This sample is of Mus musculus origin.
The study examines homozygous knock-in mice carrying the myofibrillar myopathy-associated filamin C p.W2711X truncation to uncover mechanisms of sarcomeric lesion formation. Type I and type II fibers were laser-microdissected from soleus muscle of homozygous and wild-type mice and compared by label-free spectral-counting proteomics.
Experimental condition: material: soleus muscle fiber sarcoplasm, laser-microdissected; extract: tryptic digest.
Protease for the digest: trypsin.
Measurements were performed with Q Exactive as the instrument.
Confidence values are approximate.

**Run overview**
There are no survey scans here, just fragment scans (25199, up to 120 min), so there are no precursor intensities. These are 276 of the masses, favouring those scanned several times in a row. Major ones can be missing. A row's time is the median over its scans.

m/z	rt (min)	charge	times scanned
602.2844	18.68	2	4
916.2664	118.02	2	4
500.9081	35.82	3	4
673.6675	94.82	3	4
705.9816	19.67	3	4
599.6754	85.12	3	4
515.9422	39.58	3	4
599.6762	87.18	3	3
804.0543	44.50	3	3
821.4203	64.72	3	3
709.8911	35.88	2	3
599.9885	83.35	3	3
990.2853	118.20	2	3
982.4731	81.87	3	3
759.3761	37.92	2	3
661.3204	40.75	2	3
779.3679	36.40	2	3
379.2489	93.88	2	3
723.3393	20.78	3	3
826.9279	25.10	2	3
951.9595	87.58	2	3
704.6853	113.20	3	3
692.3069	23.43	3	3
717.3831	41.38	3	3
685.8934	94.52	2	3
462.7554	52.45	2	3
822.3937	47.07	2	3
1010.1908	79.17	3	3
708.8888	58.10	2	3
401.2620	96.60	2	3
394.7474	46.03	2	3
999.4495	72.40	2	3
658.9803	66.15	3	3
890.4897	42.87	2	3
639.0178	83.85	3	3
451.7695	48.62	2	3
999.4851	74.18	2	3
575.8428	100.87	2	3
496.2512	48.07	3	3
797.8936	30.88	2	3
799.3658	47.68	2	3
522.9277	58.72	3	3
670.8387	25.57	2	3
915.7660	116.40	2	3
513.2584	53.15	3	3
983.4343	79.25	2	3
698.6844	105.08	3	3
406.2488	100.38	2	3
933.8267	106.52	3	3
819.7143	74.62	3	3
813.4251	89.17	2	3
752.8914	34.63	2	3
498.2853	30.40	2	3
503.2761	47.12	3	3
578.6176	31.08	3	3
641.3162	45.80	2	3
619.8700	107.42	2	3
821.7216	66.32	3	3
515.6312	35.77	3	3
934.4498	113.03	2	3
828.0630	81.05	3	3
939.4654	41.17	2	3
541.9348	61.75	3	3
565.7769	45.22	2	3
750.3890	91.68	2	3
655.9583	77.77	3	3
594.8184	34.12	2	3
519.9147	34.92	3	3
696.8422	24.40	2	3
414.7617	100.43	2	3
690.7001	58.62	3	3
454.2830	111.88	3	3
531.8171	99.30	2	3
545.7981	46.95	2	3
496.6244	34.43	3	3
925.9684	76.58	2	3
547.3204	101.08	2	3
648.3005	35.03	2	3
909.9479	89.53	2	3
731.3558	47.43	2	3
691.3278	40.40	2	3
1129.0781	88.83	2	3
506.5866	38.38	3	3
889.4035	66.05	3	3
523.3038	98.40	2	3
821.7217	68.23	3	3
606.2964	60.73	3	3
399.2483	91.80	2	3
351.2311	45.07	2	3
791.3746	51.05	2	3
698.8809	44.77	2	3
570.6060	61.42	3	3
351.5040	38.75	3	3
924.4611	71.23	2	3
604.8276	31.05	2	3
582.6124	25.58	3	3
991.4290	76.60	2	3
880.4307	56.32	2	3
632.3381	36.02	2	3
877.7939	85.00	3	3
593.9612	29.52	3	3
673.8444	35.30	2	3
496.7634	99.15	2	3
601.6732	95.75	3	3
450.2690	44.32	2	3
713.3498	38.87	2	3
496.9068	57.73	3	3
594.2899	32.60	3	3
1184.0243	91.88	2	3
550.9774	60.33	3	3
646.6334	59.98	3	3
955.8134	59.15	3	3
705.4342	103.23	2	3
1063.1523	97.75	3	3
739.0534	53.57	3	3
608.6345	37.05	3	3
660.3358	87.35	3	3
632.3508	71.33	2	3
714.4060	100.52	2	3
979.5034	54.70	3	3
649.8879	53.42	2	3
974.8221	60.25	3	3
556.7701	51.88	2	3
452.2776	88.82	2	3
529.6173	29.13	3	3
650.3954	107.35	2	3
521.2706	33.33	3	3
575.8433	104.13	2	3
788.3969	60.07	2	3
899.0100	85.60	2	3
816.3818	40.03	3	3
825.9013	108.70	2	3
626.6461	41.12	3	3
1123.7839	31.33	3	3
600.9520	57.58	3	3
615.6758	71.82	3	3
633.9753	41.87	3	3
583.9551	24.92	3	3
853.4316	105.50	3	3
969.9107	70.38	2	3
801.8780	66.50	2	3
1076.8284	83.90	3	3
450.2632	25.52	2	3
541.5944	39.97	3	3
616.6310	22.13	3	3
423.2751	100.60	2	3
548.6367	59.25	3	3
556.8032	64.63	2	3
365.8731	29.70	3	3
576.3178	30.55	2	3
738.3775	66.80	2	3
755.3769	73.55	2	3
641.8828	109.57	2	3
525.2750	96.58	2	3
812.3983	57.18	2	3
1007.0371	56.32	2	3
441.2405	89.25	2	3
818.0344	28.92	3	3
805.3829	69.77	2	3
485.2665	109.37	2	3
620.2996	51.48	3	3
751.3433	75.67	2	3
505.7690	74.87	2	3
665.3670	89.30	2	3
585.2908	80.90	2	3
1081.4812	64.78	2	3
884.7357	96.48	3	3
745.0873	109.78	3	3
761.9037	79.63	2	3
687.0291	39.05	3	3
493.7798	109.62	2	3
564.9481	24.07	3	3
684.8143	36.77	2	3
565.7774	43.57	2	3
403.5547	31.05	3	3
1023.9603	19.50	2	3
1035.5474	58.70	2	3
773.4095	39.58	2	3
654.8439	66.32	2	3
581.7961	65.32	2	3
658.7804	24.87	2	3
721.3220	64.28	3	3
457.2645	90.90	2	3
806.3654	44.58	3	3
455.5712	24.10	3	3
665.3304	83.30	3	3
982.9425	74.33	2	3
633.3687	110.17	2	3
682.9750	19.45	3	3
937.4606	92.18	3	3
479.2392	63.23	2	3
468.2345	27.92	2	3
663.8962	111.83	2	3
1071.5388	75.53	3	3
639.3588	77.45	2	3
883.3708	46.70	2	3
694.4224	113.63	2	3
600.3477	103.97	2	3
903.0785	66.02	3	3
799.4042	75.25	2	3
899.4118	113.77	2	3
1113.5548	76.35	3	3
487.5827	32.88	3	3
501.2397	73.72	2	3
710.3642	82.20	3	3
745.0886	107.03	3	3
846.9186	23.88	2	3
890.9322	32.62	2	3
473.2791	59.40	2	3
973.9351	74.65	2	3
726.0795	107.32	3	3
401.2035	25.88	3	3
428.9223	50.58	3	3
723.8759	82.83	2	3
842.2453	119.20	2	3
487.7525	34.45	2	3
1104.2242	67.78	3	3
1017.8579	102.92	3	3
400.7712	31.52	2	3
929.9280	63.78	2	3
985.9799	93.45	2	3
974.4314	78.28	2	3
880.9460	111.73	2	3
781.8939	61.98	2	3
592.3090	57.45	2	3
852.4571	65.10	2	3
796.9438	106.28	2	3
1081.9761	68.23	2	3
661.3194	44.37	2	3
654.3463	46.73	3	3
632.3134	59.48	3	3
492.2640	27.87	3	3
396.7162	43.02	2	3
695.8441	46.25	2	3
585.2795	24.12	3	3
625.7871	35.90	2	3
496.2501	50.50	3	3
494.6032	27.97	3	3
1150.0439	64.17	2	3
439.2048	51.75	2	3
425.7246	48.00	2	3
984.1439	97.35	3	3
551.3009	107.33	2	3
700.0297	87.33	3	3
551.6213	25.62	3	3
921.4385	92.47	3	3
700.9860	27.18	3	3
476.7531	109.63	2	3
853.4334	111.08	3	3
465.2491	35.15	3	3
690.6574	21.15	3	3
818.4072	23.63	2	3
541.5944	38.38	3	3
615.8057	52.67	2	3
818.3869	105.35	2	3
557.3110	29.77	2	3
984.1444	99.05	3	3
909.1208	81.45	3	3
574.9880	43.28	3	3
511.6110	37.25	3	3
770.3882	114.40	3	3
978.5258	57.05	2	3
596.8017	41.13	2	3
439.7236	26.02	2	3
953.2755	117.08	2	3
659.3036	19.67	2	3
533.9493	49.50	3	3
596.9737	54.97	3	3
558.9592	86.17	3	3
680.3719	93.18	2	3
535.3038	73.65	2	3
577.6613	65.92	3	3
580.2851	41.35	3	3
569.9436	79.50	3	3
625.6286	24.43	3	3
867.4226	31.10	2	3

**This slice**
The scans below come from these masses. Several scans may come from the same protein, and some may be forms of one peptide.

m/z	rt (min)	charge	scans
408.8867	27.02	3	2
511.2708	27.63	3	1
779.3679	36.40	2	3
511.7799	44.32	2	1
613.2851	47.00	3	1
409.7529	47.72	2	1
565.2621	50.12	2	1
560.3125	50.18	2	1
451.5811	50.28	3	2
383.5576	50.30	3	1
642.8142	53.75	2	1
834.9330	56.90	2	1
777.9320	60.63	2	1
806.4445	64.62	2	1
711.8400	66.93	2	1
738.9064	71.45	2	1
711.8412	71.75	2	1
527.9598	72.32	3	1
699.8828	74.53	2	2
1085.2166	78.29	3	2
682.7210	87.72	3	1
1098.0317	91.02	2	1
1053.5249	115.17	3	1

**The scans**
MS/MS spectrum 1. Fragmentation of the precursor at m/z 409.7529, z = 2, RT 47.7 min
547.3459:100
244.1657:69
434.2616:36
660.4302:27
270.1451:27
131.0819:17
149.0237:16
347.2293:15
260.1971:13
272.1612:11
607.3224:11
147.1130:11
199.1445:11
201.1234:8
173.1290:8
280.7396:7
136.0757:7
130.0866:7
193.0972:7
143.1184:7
Fragment matches: y5 at 547.3459, a3 at 244.1657, y4 at 434.2616, y3 at 347.2293, y2 at 260.1971, b3 at 272.1612, y1 at 147.1130, b2 at 201.1234, a2 at 173.1290, y1-NH3 at 130.0866
Hits:
#1 SLALSSLK (99%)

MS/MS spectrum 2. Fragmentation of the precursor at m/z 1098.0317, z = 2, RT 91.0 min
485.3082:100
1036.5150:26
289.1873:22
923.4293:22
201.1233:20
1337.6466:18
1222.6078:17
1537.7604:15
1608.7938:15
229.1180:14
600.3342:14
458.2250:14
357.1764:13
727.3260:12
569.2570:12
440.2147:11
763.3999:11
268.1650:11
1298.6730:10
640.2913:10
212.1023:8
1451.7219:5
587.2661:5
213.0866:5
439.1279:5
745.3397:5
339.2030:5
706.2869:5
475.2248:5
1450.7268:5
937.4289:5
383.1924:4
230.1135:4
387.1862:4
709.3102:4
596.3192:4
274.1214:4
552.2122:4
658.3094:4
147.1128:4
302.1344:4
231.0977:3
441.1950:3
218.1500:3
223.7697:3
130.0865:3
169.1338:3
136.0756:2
Fragment matches: y5 at 485.3082, y9 at 1036.5150, y3 at 289.1873, y8 at 923.4293, a2 at 201.1233, y12 at 1337.6466, y11 at 1222.6078, y14 at 1537.7604, y15 at 1608.7938, b2 at 229.1180, y6 at 600.3342, b4 at 458.2250, b3 at 357.1764, b7-H2O at 727.3260, b5-H2O at 569.2570, b4-H2O at 440.2147, y7 at 763.3999, internal PVA at 268.1650, b6-H2O at 640.2913, internal QT-H2O at 212.1023, y13 iso1 at 1451.7219, b5 at 587.2661, internal DP at 213.0866, internal C(cam)YD at 439.1279, b7 at 745.3397, internal PVAA at 339.2030, y13 at 1450.7268, internal DPVA at 383.1924, internal QT at 230.1135, internal ASLD at 387.1862, internal LC(cam) at 274.1214, internal LC(cam)YD at 552.2122, b6 at 658.3094, y1 at 147.1128, internal TEA at 302.1344, internal TE at 231.0977, b4-NH3 at 441.1950, y2 at 218.1500, y1-NH3 at 130.0865, imm(Y) at 136.0756
Hits:
#1 DLQTEASLDSVLC(cam)YDPVAAK (99%)

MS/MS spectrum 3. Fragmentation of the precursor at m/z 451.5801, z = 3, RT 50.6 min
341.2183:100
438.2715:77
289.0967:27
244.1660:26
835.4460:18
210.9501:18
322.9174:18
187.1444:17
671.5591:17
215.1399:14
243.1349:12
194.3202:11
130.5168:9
Fragment matches: y3 at 341.2183, y4 at 438.2715, internal C(cam)Q at 289.0967, y2 at 244.1660, a2 at 215.1399, b2 at 243.1349
Hits:
#1 LEC(cam)QISAIPPPK (90%)

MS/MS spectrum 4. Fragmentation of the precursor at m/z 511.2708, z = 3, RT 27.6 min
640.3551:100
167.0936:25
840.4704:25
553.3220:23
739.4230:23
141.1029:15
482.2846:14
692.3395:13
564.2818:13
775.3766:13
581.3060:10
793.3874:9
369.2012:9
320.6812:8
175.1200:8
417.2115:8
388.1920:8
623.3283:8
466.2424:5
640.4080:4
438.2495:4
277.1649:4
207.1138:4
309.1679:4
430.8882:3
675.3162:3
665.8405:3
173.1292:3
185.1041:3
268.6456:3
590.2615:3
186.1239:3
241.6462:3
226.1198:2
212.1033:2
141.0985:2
Fragment matches: b6 at 640.3551, b8 at 840.4704, b7 at 739.4230, y6 at 692.3395, y7-H2O at 775.3766, y7 at 793.3874, y1 at 175.1200, y7-H2O²⁺ at 388.1920, b6-NH3 at 623.3283, y6-NH3 at 675.3162
Hits:
#1 IMPGLQVTGESFPR (90%)

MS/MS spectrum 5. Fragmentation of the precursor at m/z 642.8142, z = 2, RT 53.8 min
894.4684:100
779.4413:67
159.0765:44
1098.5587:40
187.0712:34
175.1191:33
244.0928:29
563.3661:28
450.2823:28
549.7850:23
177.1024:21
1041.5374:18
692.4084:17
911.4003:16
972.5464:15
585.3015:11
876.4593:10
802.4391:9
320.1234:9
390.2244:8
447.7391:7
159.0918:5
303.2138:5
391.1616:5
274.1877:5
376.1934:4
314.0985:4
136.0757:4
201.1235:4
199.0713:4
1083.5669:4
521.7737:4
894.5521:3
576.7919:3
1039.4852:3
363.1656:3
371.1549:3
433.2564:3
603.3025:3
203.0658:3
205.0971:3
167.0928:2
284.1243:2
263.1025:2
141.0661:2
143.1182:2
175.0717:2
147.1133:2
Fragment matches: y7 at 894.4684, y6 at 779.4413, a2 at 159.0765, y9 at 1098.5587, b2 at 187.0712, y1 at 175.1191, b3 at 244.0928, y4 at 563.3661, y3 at 450.2823, y9²⁺ at 549.7850, internal GF-CO at 177.1024, y8 at 1041.5374, y5 at 692.4084, y10²⁺ at 585.3015, y7-H2O at 876.4593, internal GFD at 320.1234, y6²⁺ at 390.2244, y7²⁺ at 447.7391, y2 at 303.2138, b4 at 391.1616, y10-NH3²⁺ at 576.7919, a4 at 363.1656, y3-NH3 at 433.2564, internal DS at 203.0658, internal GF at 205.0971, internal FD at 263.1025, internal DS-CO at 175.0717
Hits:
#1 DAGFDSEIFKR (99%)

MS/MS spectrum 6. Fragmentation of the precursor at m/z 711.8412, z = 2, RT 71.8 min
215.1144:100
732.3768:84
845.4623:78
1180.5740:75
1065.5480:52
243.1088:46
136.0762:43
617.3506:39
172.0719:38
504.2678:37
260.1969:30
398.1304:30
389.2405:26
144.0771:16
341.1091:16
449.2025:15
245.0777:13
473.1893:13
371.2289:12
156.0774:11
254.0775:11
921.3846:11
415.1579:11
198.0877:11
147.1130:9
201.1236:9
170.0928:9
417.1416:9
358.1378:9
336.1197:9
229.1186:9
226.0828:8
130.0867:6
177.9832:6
Fragment matches: a2 at 215.1144, y6 at 732.3768, y7 at 845.4623, y10 at 1180.5740, y9 at 1065.5480, b2 at 243.1088, imm(Y) at 136.0762, y5 at 617.3506, b1 at 172.0719, y4 at 504.2678, y2 at 260.1969, b4-NH3 at 398.1304, y3 at 389.2405, a1 at 144.0771, b3-NH3 at 341.1091, internal DGYI at 449.2025, internal DE at 245.0777, internal DLDE at 473.1893, y3-H2O at 371.2289, b4 at 415.1579, y1 at 147.1130, internal ID-CO at 201.1236, b3 at 358.1378, internal DGY at 336.1197, internal ID at 229.1186, b2-NH3 at 226.0828, y1-NH3 at 130.0867
Hits:
#1 (cam)-NADGYIDLDELK (60%)

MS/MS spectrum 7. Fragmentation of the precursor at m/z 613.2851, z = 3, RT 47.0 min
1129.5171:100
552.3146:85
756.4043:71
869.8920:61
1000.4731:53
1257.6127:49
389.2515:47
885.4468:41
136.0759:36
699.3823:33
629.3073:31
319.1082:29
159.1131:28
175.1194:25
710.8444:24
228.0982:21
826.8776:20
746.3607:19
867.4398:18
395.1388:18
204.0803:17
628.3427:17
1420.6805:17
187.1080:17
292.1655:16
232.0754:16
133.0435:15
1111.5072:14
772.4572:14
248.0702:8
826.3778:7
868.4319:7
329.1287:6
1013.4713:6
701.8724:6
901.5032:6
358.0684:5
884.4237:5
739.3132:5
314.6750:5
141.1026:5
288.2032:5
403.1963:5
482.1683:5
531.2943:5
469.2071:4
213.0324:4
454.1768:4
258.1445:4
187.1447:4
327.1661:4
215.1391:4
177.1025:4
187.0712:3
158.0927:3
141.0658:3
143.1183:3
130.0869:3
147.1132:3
Fragment matches: y9 at 1129.5171, y4 at 552.3146, y6 at 756.4043, y14²⁺ at 869.8920, y8 at 1000.4731, y10 at 1257.6127, y3 at 389.2515, y7 at 885.4468, imm(Y) at 136.0759, y5 at 699.3823, y10²⁺ at 629.3073, internal SC(cam)A at 319.1082, a2 at 159.1131, y1 at 175.1194, y11²⁺ at 710.8444, y12²⁺ at 746.3607, y7-H2O at 867.4398, internal C(cam)AY at 395.1388, internal C(cam)A-CO at 204.0803, y11 at 1420.6805, b2 at 187.1080, internal YK at 292.1655, internal C(cam)A at 232.0754, imm(C(cam)) at 133.0435, y9-H2O at 1111.5072, internal SC(cam) at 248.0702, y13²⁺ at 826.3778, b3-H2O at 329.1287, y2 at 288.2032, internal SC(cam)AY at 482.1683, internal GFYT at 469.2071, internal KE at 258.1445, internal TI-CO at 187.1447, internal TI at 215.1391, internal EG at 187.0712, y1-NH3 at 158.0927
Hits:
#1 VSC(cam)AYKEDEGFYTIR (99%)

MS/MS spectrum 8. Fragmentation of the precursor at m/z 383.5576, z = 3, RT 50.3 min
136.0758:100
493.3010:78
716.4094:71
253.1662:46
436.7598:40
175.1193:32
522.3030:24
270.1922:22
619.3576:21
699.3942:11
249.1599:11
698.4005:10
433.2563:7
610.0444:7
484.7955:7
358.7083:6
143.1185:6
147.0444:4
Fragment matches: imm(Y) at 136.0758, y8²⁺ at 493.3010, y6 at 716.4094, y7²⁺ at 436.7598, y1 at 175.1193, y4 at 522.3030, y2-H2O at 270.1922, y5 at 619.3576, a2 at 249.1599, y6-H2O at 698.4005, b3 at 433.2563, y6²⁺ at 358.7083
Hits:
#1 YLRPPSFLR (99%)

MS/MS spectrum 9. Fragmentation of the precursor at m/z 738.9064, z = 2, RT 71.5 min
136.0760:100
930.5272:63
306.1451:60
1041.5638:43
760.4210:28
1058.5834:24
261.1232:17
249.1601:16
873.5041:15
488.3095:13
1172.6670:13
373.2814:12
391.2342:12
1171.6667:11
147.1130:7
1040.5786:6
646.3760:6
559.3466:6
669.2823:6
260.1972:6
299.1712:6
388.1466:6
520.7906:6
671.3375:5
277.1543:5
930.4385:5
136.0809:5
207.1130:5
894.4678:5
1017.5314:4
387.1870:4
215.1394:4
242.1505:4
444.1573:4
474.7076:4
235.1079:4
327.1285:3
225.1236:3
Fragment matches: imm(Y) at 136.0760, y9 at 930.5272, b3 at 306.1451, y10-NH3 at 1041.5638, y7 at 760.4210, y10 at 1058.5834, internal YL-CO at 249.1601, y8 at 873.5041, y4 at 488.3095, y11 iso1 at 1172.6670, y3 at 373.2814, y11 at 1171.6667, y1 at 147.1130, y10-H2O at 1040.5786, y6 at 646.3760, y5 at 559.3466, y2 at 260.1972, internal LQG at 299.1712, internal NSAD at 388.1466, y10-H2O²⁺ at 520.7906, internal YL at 277.1543, internal AY-CO at 207.1130, internal SADL at 387.1870, internal LQ at 242.1505, internal AY at 235.1079
Hits:
#1 AAYLQGLNSADLLK (99%)

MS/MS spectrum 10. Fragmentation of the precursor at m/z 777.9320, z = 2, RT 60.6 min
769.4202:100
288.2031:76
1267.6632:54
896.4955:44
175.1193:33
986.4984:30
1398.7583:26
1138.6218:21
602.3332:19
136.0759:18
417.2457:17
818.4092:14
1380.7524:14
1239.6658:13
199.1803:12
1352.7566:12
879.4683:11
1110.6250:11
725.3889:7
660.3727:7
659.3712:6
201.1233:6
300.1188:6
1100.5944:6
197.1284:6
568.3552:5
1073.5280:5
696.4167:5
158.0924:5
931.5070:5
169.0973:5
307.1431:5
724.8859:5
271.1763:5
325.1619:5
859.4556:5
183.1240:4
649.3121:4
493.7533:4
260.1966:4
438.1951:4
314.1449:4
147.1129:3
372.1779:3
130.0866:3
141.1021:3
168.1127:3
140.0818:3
Fragment matches: parent-NH3²⁺ at 769.4202, y2 at 288.2031, b11 at 1267.6632, b8 at 896.4955, y1 at 175.1193, y12 at 1398.7583, b10 at 1138.6218, y3 at 417.2457, b12 at 1380.7524, a11 at 1239.6658, a12 at 1352.7566, b8-NH3 at 879.4683, a10 at 1110.6250, y5 at 659.3712, y9 at 1100.5944, b5 at 568.3552, b6 at 696.4167, y1-NH3 at 158.0924, y2-NH3 at 271.1763, b3-NH3 at 325.1619, y7 at 859.4556, internal EIE at 372.1779
Hits:
#1 RANLLQAEIEELR (99%)

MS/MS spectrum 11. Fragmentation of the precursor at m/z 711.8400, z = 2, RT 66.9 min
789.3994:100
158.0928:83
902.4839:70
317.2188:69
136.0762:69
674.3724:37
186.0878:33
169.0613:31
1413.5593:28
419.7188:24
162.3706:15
Fragment matches: y6 at 789.3994, a2 at 158.0928, y7 at 902.4839, imm(Y) at 136.0762, y5 at 674.3724, b2 at 186.0878, b2-NH3 at 169.0613
Hits:
#1 NADGYIDLDE(cam)LK (15%)
#2 NADGYIDLD(cam)ELK (10%)
#3 NADGYIDLDELK(cam) (10%)
The doubt is over which residue is modified.

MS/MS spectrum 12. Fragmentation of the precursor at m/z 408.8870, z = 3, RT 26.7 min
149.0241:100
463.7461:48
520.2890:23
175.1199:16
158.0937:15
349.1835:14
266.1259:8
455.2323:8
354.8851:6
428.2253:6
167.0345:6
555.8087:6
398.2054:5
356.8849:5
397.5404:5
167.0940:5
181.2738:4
Fragment matches: y8²⁺ at 463.7461, y9²⁺ at 520.2890, y1 at 175.1199, a2 at 158.0937, y3 at 349.1835, internal AH(cam) at 266.1259, y8-NH3²⁺ at 455.2323, y7²⁺ at 428.2253, y10²⁺ at 555.8087
Hits:
#1 NALAH(cam)ALQSSR (70%)

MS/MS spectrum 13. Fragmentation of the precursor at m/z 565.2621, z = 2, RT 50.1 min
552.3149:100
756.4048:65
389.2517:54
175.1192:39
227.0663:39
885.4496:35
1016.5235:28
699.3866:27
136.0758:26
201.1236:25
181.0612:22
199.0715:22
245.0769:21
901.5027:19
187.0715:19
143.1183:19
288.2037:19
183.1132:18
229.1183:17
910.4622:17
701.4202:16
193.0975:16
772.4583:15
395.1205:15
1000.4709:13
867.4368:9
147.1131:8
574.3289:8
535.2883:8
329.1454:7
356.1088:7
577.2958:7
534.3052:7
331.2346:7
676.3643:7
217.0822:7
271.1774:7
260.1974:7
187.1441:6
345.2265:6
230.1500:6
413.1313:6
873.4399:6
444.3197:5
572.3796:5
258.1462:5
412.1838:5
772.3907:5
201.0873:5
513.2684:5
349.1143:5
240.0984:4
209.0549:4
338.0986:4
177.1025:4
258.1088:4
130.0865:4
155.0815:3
Compared with scan 7, this peptide measures about 708.32 Da lighter. Recurring here: that scan's y1, y2, y3, y4, y5, y6, y7 and y8.
Fragment matches: y4 at 552.3149, y6 at 756.4048, y3 at 389.2517, y1 at 175.1192, b2-H2O at 227.0663, y7 at 885.4496, y5 at 699.3866, imm(Y) at 136.0758, b2 at 245.0769, internal EG at 187.0715, y2 at 288.2037, y8 at 1000.4709, y7-H2O at 867.4368, y4-NH3 at 535.2883, b3-H2O at 356.1088, y4-H2O at 534.3052, a2 at 217.0822, y2-NH3 at 271.1774, b4-H2O at 413.1313
Hits:
#1 EDEGFYTIR (99%)

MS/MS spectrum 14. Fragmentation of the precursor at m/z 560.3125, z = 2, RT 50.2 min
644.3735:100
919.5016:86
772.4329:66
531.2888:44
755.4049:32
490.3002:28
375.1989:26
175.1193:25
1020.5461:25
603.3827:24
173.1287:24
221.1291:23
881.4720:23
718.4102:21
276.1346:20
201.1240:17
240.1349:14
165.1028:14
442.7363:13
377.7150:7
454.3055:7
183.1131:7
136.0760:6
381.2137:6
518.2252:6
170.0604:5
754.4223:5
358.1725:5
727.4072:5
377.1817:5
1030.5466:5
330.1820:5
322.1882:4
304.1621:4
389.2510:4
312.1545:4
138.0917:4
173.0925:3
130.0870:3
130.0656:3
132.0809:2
Fragment matches: y5 at 644.3735, y7 at 919.5016, y6 at 772.4329, y4 at 531.2888, y6-NH3 at 755.4049, y3 at 375.1989, y1 at 175.1193, y8 at 1020.5461, a2 at 173.1287, internal FQ at 276.1346, b2 at 201.1240, y6-H2O²⁺ at 377.7150, b2-H2O at 183.1131, y6-H2O at 754.4223, y3-NH3 at 358.1725, internal TFQ at 377.1817, b3-H2O at 330.1820, y2 at 304.1621
Hits:
#1 VTFQLK(fo)AER (90%)

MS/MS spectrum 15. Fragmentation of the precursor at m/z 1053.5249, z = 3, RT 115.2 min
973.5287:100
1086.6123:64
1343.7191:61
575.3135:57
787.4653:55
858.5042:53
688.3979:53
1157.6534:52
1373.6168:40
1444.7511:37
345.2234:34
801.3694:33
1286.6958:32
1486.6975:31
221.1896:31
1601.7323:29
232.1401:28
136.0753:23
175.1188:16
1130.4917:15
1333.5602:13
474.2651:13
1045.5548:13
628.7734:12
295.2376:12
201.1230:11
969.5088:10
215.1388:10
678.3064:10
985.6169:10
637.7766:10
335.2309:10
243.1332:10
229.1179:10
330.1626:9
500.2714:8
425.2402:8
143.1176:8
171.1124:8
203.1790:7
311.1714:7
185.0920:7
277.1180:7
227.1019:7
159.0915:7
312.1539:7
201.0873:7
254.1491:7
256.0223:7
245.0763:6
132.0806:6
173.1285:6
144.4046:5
Fragment matches: y9 at 973.5287, y10 at 1086.6123, y13 at 1343.7191, y5 at 575.3135, y7 at 787.4653, y8 at 858.5042, y6 at 688.3979, y11 at 1157.6534, b13 at 1373.6168, y14 at 1444.7511, y3 at 345.2234, b15²⁺ at 801.3694, y12 at 1286.6958, b14 at 1486.6975, b15 at 1601.7323, y2 at 232.1401, y1 at 175.1188, y4 at 474.2651, b12-H2O²⁺ at 628.7734, internal TV at 201.1230, internal LT at 215.1388, b13-H2O²⁺ at 678.3064, b12²⁺ at 637.7766, internal EL at 243.1332, internal LD at 229.1179, internal DLT at 330.1626, a2 at 143.1176, b2 at 171.1124, internal DLT-H2O at 312.1539, internal EA at 201.0873, internal DE at 245.0763, internal TV-CO at 173.1285
Hits:
#1 AVVSDERGEDDTVLDLTGEALDAVLTELGR (99%)

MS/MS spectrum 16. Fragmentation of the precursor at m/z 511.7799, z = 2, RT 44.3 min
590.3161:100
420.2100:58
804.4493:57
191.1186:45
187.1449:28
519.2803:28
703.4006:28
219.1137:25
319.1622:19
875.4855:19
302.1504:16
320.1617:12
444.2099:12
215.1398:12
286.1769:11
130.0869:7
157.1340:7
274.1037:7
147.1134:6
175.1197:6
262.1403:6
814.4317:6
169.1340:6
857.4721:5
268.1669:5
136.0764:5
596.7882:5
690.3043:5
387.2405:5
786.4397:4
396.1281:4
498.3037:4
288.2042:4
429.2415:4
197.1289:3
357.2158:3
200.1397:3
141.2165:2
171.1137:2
Fragment matches: y6 at 590.3161, y4 at 420.2100, y8 at 804.4493, a2 at 191.1186, internal TI-CO at 187.1449, y5 at 519.2803, y7 at 703.4006, b2 at 219.1137, y3 at 319.1622, y9 at 875.4855, b3-H2O at 302.1504, b3 at 320.1617, internal TI at 215.1398, internal ATI at 286.1769, y1-NH3 at 130.0869, internal TGD at 274.1037, y1 at 147.1134, y2 at 262.1403, y9-H2O at 857.4721, internal ATI-H2O at 268.1669, y8-H2O at 786.4397, y9-H2O²⁺ at 429.2415, internal TI-H2O at 197.1289, internal ATIA at 357.2158, internal AV at 171.1137
Hits:
#1 FATIAVTGDK (99%)

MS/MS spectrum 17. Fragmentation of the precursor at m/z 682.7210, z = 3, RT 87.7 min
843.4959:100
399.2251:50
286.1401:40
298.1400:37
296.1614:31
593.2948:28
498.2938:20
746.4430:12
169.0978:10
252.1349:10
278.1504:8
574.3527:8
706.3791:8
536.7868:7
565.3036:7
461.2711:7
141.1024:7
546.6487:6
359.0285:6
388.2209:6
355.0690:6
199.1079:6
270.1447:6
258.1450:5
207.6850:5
Fragment matches: y8 at 843.4959, b3 at 399.2251, b2 at 286.1401, internal PAE at 298.1400, internal PPT at 296.1614, internal PPTPAE at 593.2948, b4 at 498.2938, y7 at 746.4430, internal PA at 169.0978, internal TPA-H2O at 252.1349, internal PPT-H2O at 278.1504, y5 at 574.3527, y4 at 461.2711, internal PA-CO at 141.1024, internal PT at 199.1079, internal TPA at 270.1447, a2 at 258.1450
Hits:
#1 (cam)-VELVPPTPAEIPTAIQSVK (35%)

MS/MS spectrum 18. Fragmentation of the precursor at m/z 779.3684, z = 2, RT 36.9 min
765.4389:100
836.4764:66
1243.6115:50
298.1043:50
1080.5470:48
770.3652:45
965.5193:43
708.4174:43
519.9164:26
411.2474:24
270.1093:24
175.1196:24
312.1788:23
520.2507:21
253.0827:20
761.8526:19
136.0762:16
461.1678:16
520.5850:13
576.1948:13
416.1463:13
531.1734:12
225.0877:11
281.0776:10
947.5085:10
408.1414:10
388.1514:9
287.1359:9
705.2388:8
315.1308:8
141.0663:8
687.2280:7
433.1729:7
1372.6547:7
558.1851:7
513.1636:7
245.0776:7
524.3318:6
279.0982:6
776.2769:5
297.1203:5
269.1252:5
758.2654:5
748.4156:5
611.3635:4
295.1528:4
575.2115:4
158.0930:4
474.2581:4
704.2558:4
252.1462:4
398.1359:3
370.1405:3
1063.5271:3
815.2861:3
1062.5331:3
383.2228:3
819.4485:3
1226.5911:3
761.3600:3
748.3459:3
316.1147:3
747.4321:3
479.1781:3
Fragment matches: y7 at 765.4389, y8 at 836.4764, y11 at 1243.6115, b2-NH3 at 298.1043, y10 at 1080.5470, parent-H2O²⁺ at 770.3652, y9 at 965.5193, y6 at 708.4174, y3 at 411.2474, y1 at 175.1196, y2 at 312.1788, imm(Y) at 136.0762, b3-NH3 at 461.1678, b4-NH3 at 576.1948, y9-H2O at 947.5085, internal YDE at 408.1414, a2 at 287.1359, b5-NH3 at 705.2388, b2 at 315.1308, internal DE at 245.0776, y4 at 524.3318, internal YD at 279.0982, b6-NH3 at 776.2769, b2-H2O at 297.1203, y7-NH3 at 748.4156, y5 at 611.3635, y2-NH3 at 295.1528, b4-H2O at 575.2115, y1-NH3 at 158.0930, y9-H2O²⁺ at 474.2581, b5-H2O at 704.2558, y10-NH3 at 1063.5271, y10-H2O at 1062.5331, y7²⁺ at 383.2228, y8-NH3 at 819.4485, y11-NH3 at 1226.5911, internal DEA at 316.1147, y7-H2O at 747.4321, internal YDEA at 479.1781
Hits:
#1 QE(cam)YDEAGPSIVHR (30%)
#2 (cam)-QEYDEAGPSIVHR (25%)
The doubt is over which residue is modified.

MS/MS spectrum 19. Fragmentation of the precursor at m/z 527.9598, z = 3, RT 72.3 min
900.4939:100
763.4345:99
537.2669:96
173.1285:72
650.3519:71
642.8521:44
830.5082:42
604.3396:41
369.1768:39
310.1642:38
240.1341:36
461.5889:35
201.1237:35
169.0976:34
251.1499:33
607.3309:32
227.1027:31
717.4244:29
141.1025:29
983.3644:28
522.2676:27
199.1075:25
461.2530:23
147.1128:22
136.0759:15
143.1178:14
Fragment matches: y7 at 900.4939, y6 at 763.4345, y4 at 537.2669, a2 at 173.1285, y5 at 650.3519, y11²⁺ at 642.8521, internal PAAE at 369.1768, internal PAA at 240.1341, y12³⁺ iso1 at 461.5889, b2 at 201.1237, internal PA at 169.0976, internal LH at 251.1499, y10²⁺ at 607.3309, internal PA-CO at 141.1025, y12³⁺ at 461.2530, y1 at 147.1128
Hits:
#1 LSPAAELHLIFNEK (99%)

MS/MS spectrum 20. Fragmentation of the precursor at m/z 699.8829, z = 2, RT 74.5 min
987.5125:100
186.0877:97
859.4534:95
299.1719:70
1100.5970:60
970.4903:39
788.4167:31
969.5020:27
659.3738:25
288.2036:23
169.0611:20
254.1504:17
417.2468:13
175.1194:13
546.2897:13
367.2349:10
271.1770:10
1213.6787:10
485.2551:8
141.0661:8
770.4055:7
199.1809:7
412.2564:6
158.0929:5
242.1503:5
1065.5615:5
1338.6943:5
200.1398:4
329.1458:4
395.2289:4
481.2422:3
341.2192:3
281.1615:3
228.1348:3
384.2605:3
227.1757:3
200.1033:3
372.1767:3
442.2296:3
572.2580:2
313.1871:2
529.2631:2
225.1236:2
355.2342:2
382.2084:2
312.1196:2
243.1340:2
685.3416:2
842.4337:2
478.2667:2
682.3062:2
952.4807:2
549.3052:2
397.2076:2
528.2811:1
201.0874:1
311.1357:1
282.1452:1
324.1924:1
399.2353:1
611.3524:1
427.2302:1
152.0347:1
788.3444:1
Relative to scan 10, this peptide measures about 156.10 Da lighter. The peaks in common include that scan's y1, y2, y3, y5, y7 and y9. Moved by the same mass: scan 10's b5 to 412.2564 (b4 here).
Fragment matches: y8 at 987.5125, b2 at 186.0877, y7 at 859.4534, b3 at 299.1719, y9 at 1100.5970, y8-NH3 at 970.4903, y6 at 788.4167, y8-H2O at 969.5020, y5 at 659.3738, y2 at 288.2036, b2-NH3 at 169.0611, y3 at 417.2468, y1 at 175.1194, y4 at 546.2897, a3 at 271.1770, y10 at 1213.6787, y8-H2O²⁺ at 485.2551, y6-H2O at 770.4055, internal LL-CO at 199.1809, b4 at 412.2564, a2 at 158.0929, internal LQ at 242.1503, internal NL-CO at 200.1398, internal QAE at 329.1458, b4-NH3 at 395.2289, internal NLL at 341.2192, b3-H2O at 281.1615, internal NL at 228.1348, a4 at 384.2605, internal LL at 227.1757, internal QA at 200.1033, internal EIE at 372.1767, internal LQAE at 442.2296, internal LQA at 313.1871, y4-NH3 at 529.2631, internal EI-H2O at 225.1236, internal LLQ at 355.2342, internal EI at 243.1340, y7-NH3 at 842.4337, y4-H2O at 528.2811, internal AE at 201.0874, internal QAE-H2O at 311.1357, b3-NH3 at 282.1452, y3-H2O at 399.2353, b6 at 611.3524
Hits:
#1 ANLLQAEIEELR (99%)

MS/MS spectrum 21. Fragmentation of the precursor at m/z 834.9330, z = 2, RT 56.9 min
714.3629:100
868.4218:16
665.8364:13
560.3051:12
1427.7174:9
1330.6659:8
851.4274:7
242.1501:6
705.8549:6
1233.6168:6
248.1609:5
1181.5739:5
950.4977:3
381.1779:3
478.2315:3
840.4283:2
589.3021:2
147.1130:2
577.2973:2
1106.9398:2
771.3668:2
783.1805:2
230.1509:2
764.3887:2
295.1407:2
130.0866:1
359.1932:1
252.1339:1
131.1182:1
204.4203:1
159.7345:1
Fragment matches: y14²⁺ at 714.3629, y13²⁺ at 665.8364, y5 at 560.3051, y14 at 1427.7174, y13 at 1330.6659, y8 at 851.4274, b2 at 242.1501, y14-NH3²⁺ at 705.8549, y12 at 1233.6168, y2 at 248.1609, y9 at 950.4977, internal PGPE at 381.1779, internal PPGPE at 478.2315, y1 at 147.1130, internal PPGPEV at 577.2973, y2-H2O at 230.1509, y7 at 764.3887, y1-NH3 at 130.0866, y3-NH3 at 359.1932, internal PPG at 252.1339
Hits:
#1 LQPPGPEVSGFPSQTK (99%)

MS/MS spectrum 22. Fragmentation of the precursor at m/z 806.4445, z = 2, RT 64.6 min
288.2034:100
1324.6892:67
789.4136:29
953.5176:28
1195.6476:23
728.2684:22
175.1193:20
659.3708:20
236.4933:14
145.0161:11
Fragment matches: y2 at 288.2034, b11 at 1324.6892, b8 at 953.5176, b10 at 1195.6476, y1 at 175.1193, y5 at 659.3708
Hits:
#1 (cam)-RANLLQAEIEELR (25%)
#2 RANLLQAE(cam)IEELR (5%)
The doubt is over which residue is modified.

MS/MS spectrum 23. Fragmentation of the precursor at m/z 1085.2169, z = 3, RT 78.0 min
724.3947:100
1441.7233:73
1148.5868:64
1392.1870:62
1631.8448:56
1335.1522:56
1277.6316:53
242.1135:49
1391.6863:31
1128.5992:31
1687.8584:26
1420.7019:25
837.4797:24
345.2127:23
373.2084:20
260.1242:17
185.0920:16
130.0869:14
Fragment matches: y6 at 724.3947, y25²⁺ iso1 at 1392.1870, y24²⁺ at 1335.1522, y23²⁺ at 1277.6316, b3-H2O at 242.1135, y25²⁺ at 1391.6863, y10 at 1128.5992, y12 at 1420.7019, y7 at 837.4797, a4 at 345.2127, b4 at 373.2084, b3 at 260.1242, b2-H2O at 185.0920
Hits:
#1 TTGIVLDSGDGVTH(cam)NVPIYEGYALPHAIMR (25%)
#2 TTGIVLDSGDGVTHNVPIYE(cam)GYALPHAIMR (5%)
The doubt is over which residue is modified.

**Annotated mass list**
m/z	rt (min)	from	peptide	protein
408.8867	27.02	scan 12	NALAH(cam)ALQSSR (uncertain)	Myh2 (or a close relative), if the peptide is right
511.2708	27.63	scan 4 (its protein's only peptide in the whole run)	IMPGLQVTGESFPR	Uncharacterized protein (Q3TP38) (rests on one peptide)
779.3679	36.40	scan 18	QE(cam)YDEAGPSIVHR (only a guess)	Acta1 (or a close relative), if the peptide is right
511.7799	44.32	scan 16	FATIAVTGDK	Myh2 (or a close relative)
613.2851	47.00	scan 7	VSC(cam)AYKEDEGFYTIR	Myom3
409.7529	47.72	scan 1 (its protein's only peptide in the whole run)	SLALSSLK	Myo9a (rests on one peptide)
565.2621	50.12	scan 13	EDEGFYTIR	Myom3
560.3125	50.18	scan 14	VTFQLK(fo)AER	Myh2 (or a close relative)
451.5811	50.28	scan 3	LEC(cam)QISAIPPPK	Myot
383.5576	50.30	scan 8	YLRPPSFLR	Cryab
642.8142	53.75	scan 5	DAGFDSEIFKR	Myom3
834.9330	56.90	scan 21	LQPPGPEVSGFPSQTK	Myot
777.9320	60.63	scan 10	RANLLQAEIEELR	Myh2 (or a close relative)
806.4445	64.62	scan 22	(cam)-RANLLQAEIEELR (only a guess)	Myh2 (or a close relative), if the peptide is right
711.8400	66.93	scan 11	NADGYIDLDE(cam)LK (only a guess)	Tnnc1, if the peptide is right
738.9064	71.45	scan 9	AAYLQGLNSADLLK	Myh2
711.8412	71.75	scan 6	(cam)-NADGYIDLDELK (uncertain)	Tnnc1, if the peptide is right
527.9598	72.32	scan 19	LSPAAELHLIFNEK	Myom3
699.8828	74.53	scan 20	ANLLQAEIEELR	Myh2 (or a close relative)
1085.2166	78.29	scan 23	TTGIVLDSGDGVTH(cam)NVPIYEGYALPHAIMR (only a guess)	Acta1 (or a close relative), if the peptide is right
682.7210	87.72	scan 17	(cam)-VELVPPTPAEIPTAIQSVK (only a guess)	Atp5mg, if the peptide is right
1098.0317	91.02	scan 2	DLQTEASLDSVLC(cam)YDPVAAK	Klhl41
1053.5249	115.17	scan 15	AVVSDERGEDDTVLDLTGEALDAVLTELGR	Myom3

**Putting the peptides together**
- Scans 3 and 21: 2 peptides of Myotilin (Myot, Q9JIF9). These scans cover residues 21-36 and 366-377 of its 496 residues.
- Scans 5, 7, 13, 15 and 19: 5 peptides of Myomesin-3 (Myom3, A2ABU4). These scans cover residues 254-264, 333-347, 1033-1046 and 1191-1220 of its 1439 residues.
- Scans 9, 10, 14, 16 and 20: 5 peptides of Myosin-2 (Myh2, G3UW82). These scans cover residues 196-205, 276-284, 387-400 and 1684-1696 of its 1942 residues. 4 of the peptides could also come from a close relative. Scans 12 and 22 may belong here too.